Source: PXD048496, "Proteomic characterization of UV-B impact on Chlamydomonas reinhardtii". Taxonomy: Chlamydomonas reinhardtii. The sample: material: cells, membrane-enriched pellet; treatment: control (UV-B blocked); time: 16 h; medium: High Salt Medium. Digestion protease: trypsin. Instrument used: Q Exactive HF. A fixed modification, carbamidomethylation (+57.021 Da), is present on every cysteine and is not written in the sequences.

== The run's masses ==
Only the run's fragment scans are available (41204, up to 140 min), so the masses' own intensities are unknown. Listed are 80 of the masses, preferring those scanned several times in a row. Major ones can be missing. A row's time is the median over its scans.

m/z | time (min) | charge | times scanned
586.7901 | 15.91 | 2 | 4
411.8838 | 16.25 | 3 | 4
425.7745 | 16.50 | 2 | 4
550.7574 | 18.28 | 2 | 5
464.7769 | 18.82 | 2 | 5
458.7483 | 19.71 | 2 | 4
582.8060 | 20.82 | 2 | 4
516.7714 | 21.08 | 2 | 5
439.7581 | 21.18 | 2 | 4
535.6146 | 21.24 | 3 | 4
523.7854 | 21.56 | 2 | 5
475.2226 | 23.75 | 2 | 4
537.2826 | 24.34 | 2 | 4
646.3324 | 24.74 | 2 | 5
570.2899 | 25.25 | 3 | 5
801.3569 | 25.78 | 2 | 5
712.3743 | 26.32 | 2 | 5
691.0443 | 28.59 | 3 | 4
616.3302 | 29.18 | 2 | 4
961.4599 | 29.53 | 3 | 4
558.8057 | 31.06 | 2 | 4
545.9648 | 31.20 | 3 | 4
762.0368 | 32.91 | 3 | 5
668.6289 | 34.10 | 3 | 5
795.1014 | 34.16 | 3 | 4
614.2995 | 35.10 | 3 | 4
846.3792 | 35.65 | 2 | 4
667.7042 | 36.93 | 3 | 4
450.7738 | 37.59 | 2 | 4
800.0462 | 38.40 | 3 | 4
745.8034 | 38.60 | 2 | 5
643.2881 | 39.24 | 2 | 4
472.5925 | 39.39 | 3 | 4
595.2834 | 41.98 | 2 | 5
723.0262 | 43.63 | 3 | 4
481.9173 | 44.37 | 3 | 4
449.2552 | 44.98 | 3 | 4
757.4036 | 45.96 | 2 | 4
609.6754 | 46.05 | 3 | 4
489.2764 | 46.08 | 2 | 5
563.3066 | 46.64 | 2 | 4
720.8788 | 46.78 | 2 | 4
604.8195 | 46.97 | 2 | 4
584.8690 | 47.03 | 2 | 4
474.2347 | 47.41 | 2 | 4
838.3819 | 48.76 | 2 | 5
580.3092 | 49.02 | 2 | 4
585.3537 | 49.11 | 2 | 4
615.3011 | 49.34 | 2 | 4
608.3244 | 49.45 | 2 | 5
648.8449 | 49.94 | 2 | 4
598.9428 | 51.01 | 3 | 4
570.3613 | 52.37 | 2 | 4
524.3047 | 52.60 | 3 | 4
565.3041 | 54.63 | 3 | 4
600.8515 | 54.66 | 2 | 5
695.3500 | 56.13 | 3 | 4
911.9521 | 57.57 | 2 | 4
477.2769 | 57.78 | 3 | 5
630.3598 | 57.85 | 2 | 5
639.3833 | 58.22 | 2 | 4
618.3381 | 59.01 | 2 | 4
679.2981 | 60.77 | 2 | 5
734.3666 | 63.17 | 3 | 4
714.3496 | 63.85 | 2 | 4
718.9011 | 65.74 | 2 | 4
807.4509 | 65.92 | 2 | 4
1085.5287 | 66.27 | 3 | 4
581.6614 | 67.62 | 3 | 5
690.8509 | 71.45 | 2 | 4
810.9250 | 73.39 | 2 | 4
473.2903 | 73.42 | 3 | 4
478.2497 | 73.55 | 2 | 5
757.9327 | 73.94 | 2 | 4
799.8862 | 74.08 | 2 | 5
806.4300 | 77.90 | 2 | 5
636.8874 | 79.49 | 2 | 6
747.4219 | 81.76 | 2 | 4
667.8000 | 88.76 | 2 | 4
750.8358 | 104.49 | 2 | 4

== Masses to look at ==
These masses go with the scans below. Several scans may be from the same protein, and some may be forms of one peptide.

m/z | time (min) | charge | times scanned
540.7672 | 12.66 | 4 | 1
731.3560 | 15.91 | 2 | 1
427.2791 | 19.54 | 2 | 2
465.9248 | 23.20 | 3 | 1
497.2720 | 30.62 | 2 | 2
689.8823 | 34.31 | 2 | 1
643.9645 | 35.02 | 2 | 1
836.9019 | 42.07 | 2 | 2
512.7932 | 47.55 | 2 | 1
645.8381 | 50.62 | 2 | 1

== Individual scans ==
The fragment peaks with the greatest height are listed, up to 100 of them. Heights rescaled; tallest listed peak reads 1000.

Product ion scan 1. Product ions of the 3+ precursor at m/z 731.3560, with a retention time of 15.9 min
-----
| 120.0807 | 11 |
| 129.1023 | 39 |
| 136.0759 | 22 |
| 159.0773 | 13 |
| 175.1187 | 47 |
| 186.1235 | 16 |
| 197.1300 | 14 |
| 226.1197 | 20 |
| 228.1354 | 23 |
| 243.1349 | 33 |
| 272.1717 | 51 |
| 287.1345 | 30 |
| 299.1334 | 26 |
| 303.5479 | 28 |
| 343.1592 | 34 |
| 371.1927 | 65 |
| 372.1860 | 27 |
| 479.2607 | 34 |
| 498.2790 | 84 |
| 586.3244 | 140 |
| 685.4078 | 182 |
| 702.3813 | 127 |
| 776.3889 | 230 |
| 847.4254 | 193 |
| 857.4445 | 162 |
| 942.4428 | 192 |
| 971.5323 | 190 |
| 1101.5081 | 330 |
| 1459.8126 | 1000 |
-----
Matched peaks: 175.12 [y1 +R], 272.17 [y2 +P], 186.12 [y3++ +V], 586.32 [y6 +SGA], 685.41 [y7 +V], 971.53 [y11], 228.14 [b3 +LGG], 372.19 [b5 +SG], 287.13 [SGAA internal]
Candidate: LGGSGDATSGTAASSSGAAVSGAVPR isolated at M+1, 90%
Source protein: Dynamin-related GTPase (CHLRE_17g724150v5, A0A2K3CQI1)

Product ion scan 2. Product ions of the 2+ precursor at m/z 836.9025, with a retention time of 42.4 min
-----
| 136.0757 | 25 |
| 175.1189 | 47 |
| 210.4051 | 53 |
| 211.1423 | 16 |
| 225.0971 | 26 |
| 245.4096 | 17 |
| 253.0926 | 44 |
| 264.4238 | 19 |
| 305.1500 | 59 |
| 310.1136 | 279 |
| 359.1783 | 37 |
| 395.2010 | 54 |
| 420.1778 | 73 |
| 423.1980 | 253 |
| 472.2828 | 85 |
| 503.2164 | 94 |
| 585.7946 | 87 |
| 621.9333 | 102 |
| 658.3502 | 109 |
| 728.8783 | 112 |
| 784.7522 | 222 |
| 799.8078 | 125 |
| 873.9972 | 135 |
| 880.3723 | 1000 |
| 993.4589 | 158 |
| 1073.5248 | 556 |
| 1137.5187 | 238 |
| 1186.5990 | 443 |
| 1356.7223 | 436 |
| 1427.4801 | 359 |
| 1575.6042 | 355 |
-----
Matched peaks: 175.12 [y1 +R], 253.09 [b2 +(fo)-SH], 310.11 [b3 +G], 423.20 [b4 +L], 1137.52 [b11], 1073.52 [y10-CH4SO], 1186.60 [y11-CH4SO], 225.10 [a2], 395.20 [a4]
Candidate: (fo)-SHGLINDSIGDM(ox)LTR, 35%
Source protein: Small ribosomal subunit protein uS8c (rps8, P59775), if the peptide is right

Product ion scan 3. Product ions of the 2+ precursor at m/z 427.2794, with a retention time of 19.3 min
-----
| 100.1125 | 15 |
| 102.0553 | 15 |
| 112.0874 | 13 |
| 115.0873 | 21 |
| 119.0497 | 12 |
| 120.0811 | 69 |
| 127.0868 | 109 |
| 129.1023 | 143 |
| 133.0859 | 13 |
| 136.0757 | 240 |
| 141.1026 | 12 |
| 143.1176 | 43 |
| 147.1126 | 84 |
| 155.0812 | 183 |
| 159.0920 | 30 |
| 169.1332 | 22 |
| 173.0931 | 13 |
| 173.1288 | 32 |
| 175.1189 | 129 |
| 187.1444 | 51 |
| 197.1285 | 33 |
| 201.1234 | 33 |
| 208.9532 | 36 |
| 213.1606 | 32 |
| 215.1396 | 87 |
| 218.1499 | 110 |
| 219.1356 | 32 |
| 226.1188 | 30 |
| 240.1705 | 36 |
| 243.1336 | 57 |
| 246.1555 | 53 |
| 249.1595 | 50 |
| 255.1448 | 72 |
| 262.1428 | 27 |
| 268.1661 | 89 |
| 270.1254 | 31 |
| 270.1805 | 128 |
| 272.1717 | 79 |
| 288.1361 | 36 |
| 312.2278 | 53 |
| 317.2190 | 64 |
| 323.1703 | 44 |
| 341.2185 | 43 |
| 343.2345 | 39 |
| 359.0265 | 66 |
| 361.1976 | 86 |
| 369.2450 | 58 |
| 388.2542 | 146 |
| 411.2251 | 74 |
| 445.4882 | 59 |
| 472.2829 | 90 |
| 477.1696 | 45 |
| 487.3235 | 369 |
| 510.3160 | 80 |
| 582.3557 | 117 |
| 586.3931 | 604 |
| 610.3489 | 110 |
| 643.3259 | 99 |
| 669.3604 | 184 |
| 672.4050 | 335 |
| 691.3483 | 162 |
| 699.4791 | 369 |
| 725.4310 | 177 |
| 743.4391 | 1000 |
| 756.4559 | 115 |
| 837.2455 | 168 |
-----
Matched peaks: 147.11 [y1 +K], 218.15 [y2 +A], 317.22 [y3 +V], 388.25 [y4 +A], 487.32 [y5 +V], 586.39 [y6 +V], 699.48 [y7 +L], 155.08 [b2 +GP], 268.17 [b3 +L], 129.10 [y1-H2O], 201.12 [y2-NH3], 127.09 [a2], 240.17 [a3], 270.18 [VVA internal], 312.23 [LVV internal], 341.22 [VAVA internal]
Candidate: GPLVVAVAK, 99%
Source protein: Elongation factor Tu, chloroplastic (CHLRE_17g737250v5, A8JCA8)

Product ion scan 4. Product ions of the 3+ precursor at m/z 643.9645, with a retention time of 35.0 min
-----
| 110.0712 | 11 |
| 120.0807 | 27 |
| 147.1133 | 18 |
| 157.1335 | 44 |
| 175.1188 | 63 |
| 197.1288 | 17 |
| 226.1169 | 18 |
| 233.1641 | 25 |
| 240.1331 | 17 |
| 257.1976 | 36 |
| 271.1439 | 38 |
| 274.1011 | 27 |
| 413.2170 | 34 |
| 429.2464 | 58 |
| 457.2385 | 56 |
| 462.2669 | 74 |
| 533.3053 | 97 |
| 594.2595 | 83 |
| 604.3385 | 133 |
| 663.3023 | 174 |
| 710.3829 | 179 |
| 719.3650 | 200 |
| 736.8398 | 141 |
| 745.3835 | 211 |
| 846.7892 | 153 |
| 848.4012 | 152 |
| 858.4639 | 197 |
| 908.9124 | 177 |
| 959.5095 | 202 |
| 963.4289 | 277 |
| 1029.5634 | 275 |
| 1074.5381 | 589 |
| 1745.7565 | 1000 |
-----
Matched peaks: no ion series assigned
Candidate: unassigned

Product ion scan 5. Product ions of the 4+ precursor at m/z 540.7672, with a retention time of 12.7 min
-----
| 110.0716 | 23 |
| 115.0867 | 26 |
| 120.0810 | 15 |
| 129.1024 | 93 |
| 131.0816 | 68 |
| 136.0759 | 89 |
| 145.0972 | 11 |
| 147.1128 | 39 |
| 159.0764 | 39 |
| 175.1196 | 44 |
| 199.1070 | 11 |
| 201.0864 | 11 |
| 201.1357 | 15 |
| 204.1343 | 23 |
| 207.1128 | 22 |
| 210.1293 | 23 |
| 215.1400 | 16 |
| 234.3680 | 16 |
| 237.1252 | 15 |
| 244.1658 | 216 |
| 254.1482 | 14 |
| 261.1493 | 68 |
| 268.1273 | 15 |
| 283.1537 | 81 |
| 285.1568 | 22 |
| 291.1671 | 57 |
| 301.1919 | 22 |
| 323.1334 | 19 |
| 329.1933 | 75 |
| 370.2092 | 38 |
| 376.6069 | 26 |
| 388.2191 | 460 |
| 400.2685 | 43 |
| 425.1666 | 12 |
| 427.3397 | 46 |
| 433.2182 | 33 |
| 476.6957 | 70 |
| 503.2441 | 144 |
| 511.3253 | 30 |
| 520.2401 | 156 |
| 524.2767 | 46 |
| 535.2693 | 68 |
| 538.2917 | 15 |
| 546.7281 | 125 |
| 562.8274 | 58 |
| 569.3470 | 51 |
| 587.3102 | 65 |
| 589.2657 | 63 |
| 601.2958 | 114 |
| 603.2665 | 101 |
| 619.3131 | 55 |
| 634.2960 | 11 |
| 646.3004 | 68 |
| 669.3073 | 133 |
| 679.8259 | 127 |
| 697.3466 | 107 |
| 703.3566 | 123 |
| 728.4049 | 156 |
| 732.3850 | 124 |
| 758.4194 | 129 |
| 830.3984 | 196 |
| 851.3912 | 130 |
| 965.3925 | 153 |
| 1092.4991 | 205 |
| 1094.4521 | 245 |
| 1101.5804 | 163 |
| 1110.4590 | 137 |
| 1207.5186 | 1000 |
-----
Matched peaks: 147.11 [y1 +K], 204.13 [y2 +G], 291.17 [y3 +S], 388.22 [y4 +P], 503.24 [y5 +D], 703.36 [y7 +TV], 679.83 [b13++], 129.10 [y1-H2O], 370.21 [y4-H2O], 732.39 [y14-NH3++], 115.09 [a2], 136.08 [imm. Y]
Candidate: AAYTTGDKKYSGDVTVDPSGK, 90%
Source protein: Uncharacterized protein (CHLRE_01g013700v5, A8HPF4)

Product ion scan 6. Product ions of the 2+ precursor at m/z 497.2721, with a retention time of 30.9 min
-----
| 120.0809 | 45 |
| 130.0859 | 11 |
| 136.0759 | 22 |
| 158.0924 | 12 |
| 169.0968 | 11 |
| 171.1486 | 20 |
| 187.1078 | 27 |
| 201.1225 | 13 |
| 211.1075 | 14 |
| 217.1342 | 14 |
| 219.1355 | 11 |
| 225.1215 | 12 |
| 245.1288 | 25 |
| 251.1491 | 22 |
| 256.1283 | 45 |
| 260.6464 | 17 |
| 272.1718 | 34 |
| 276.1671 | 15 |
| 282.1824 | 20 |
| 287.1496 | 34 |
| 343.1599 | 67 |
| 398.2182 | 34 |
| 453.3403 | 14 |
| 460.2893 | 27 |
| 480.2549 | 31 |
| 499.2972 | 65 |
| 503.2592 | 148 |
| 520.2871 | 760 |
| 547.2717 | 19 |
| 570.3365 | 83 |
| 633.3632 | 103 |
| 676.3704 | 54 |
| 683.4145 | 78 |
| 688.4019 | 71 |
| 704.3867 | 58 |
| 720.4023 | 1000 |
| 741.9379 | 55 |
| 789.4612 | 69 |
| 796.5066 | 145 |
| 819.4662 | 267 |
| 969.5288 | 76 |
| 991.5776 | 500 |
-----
Matched peaks: 276.17 [y2 +TR], 520.29 [y4 +PF], 260.65 [y4++], 633.36 [y5 +I], 720.40 [y6 +S], 819.47 [y7 +V], 158.09 [y1-NH3], 503.26 [y4-NH3], 256.13 [b3-H2O], 343.16 [b4-H2O], 169.10 [SV-H2O internal], 187.11 [SV internal], 201.12 [SI internal], 217.13 [PF-CO internal], 245.13 [PF internal], 120.08 [imm. F]
Candidate: SSVSIPFTR, 99%
Source protein: Small ribosomal subunit protein uS8c (rps8, P59775)

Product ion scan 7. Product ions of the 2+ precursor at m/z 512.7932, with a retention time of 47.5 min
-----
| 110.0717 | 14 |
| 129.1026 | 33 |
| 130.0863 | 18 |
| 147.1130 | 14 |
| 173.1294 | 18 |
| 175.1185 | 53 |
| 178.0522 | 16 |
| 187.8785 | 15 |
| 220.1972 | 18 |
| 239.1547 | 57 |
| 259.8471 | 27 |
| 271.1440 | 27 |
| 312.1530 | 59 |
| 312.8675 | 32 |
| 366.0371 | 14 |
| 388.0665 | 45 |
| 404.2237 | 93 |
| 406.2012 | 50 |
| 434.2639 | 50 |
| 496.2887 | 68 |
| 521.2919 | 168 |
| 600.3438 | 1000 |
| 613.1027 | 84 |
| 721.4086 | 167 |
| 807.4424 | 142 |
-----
Matched peaks: 175.12 [y1 +R], 404.22 [y4 +TGA], 600.34 [y6 +PV], 312.15 [b3 +(pyro)-QIS]
Candidate: (pyro)-QISLPVTGAR, 90%
Source protein: PPM-type phosphatase domain-containing protein (CHLRE_03g201400v5, A0A2K3DZC7)

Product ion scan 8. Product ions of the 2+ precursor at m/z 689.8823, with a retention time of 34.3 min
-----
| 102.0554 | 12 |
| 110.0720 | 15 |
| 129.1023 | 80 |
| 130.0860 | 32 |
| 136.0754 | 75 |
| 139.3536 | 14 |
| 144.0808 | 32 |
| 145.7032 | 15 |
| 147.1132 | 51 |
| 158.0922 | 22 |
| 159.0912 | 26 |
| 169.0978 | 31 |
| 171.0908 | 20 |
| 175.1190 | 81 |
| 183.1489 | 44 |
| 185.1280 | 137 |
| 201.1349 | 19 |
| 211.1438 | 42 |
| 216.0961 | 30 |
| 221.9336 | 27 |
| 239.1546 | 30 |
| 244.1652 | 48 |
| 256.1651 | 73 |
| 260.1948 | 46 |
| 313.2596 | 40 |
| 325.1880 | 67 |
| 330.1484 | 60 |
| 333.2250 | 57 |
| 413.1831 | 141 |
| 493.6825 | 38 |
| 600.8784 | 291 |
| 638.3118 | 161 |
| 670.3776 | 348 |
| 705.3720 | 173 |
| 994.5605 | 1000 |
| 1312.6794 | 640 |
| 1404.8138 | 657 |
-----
Matched peaks: 147.11 [y1 +K], 244.17 [y2 +P], 670.38 [y6], 994.56 [y9 +PLN], 185.13 [b2 +IA], 256.17 [b3 +A], 129.10 [y1-H2O], 130.09 [y1-NH3], 325.19 [PLN internal], 638.31 [PLNPSE internal], 102.06 [imm. E]
Candidate: IAAEPLNPSELPK, 99%
Source protein: Elongation factor Tu, chloroplastic (CHLRE_17g737250v5, A8JCA8)

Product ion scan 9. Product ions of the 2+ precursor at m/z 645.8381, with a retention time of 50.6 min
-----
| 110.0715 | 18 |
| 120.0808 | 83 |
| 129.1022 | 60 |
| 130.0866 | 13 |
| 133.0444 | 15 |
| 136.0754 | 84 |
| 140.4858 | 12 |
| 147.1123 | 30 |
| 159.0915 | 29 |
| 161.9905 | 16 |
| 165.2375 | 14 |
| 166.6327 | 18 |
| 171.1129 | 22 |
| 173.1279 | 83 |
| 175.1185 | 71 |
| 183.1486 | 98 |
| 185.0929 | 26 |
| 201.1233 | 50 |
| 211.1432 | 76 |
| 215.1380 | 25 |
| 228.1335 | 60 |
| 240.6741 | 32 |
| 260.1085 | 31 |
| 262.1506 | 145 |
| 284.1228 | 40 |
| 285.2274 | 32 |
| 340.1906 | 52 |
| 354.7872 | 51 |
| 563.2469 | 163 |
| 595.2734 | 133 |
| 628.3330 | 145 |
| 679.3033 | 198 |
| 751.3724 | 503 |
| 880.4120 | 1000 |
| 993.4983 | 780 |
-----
Matched peaks: 175.12 [y1 +R], 262.15 [y2 +S], 751.37 [y7], 880.41 [y8 +E], 993.50 [y9 +L], 201.12 [b2 +SL], 173.13 [a2], 171.11 [VA internal], 183.15 [LP-CO internal], 211.14 [LP internal], 228.13 [GVA internal], 120.08 [imm. F]
Candidate: SLPLEGVAFDSR, 99%
Source protein: NADPH:adrenodoxin oxidoreductase, mitochondrial (CHLRE_13g562550v5, A0A2K3CZ17)

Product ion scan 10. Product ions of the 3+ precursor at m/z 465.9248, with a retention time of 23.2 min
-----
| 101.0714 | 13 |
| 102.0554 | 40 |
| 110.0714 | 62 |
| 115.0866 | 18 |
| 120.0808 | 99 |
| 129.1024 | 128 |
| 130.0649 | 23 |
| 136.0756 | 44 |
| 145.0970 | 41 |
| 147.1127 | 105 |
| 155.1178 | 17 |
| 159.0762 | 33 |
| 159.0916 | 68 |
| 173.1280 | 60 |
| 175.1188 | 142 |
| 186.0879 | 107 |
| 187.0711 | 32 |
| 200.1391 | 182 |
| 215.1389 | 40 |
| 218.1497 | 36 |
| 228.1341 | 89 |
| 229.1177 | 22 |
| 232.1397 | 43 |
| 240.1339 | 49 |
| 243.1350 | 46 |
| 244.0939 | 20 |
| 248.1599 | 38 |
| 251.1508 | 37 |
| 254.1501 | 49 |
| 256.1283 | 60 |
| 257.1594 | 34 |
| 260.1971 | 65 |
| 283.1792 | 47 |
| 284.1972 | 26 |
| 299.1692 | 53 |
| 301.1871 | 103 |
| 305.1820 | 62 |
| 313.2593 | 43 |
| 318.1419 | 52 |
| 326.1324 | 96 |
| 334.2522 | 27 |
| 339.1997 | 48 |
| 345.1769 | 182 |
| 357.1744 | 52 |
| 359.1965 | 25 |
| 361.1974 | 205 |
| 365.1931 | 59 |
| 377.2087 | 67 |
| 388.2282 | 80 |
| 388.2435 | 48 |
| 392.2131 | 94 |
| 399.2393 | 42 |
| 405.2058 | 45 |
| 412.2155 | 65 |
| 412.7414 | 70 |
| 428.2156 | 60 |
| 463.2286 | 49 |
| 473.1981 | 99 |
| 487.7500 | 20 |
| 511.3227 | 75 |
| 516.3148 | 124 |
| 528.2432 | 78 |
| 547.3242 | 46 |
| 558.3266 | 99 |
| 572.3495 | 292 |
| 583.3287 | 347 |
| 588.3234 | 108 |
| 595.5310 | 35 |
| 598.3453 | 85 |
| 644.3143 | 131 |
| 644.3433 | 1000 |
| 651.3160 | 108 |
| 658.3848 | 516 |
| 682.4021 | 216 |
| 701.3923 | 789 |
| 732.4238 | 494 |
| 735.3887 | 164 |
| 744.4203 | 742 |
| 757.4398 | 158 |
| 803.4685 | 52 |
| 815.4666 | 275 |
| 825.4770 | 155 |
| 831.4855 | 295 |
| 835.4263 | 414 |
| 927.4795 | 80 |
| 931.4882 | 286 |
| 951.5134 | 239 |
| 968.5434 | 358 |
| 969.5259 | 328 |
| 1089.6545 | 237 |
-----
Matched peaks: 147.11 [y1 +K], 248.16 [y2 +T], 305.18 [y3 +G], 392.21 [y4 +S], 732.42 [y7 +LNL], 831.49 [y8 +V], 968.54 [y9 +H], 598.35 [y11++ +NL], 428.22 [b4], 129.10 [y1-H2O], 951.51 [y9-NH3], 102.06 [imm. E], 110.07 [imm. H]
Candidate: AENLHVLNLSGTK, 99%
Source protein: sulfate adenylyltransferase (CHLRE_03g203850v5, A0A2K3DZ59)

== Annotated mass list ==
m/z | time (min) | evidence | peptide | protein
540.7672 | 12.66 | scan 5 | AAYTTGDKKYSGDVTVDPSGK | Uncharacterized protein (A8HPF4)
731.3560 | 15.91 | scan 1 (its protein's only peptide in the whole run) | LGGSGDATSGTAASSSGAAVSGAVPR isolated at M+1 | Dynamin-related GTPase (A0A2K3CQI1) (rests on one peptide)
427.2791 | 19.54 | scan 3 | GPLVVAVAK | Elongation factor Tu, chloroplastic (A8JCA8)
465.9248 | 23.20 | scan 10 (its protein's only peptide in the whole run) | AENLHVLNLSGTK | sulfate adenylyltransferase (A0A2K3DZ59) (rests on one peptide)
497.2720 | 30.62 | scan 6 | SSVSIPFTR | rps8
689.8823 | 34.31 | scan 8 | IAAEPLNPSELPK | Elongation factor Tu, chloroplastic (A8JCA8)
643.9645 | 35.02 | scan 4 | unassigned | -
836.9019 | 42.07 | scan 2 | (fo)-SHGLINDSIGDM(ox)LTR (only a guess) | rps8, if the peptide is right
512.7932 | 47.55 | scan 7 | (pyro)-QISLPVTGAR | PPM-type phosphatase domain-containing protein (A0A2K3DZC7)
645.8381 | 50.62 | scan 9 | SLPLEGVAFDSR | NADPH:adrenodoxin oxidoreductase, mitochondrial (A0A2K3CZ17)

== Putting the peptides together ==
- Scans 3 and 8: 2 peptides of Elongation factor Tu, chloroplastic (CHLRE_17g737250v5, A8JCA8). These scans cover residues 489-497 and 607-619 of its 989 residues.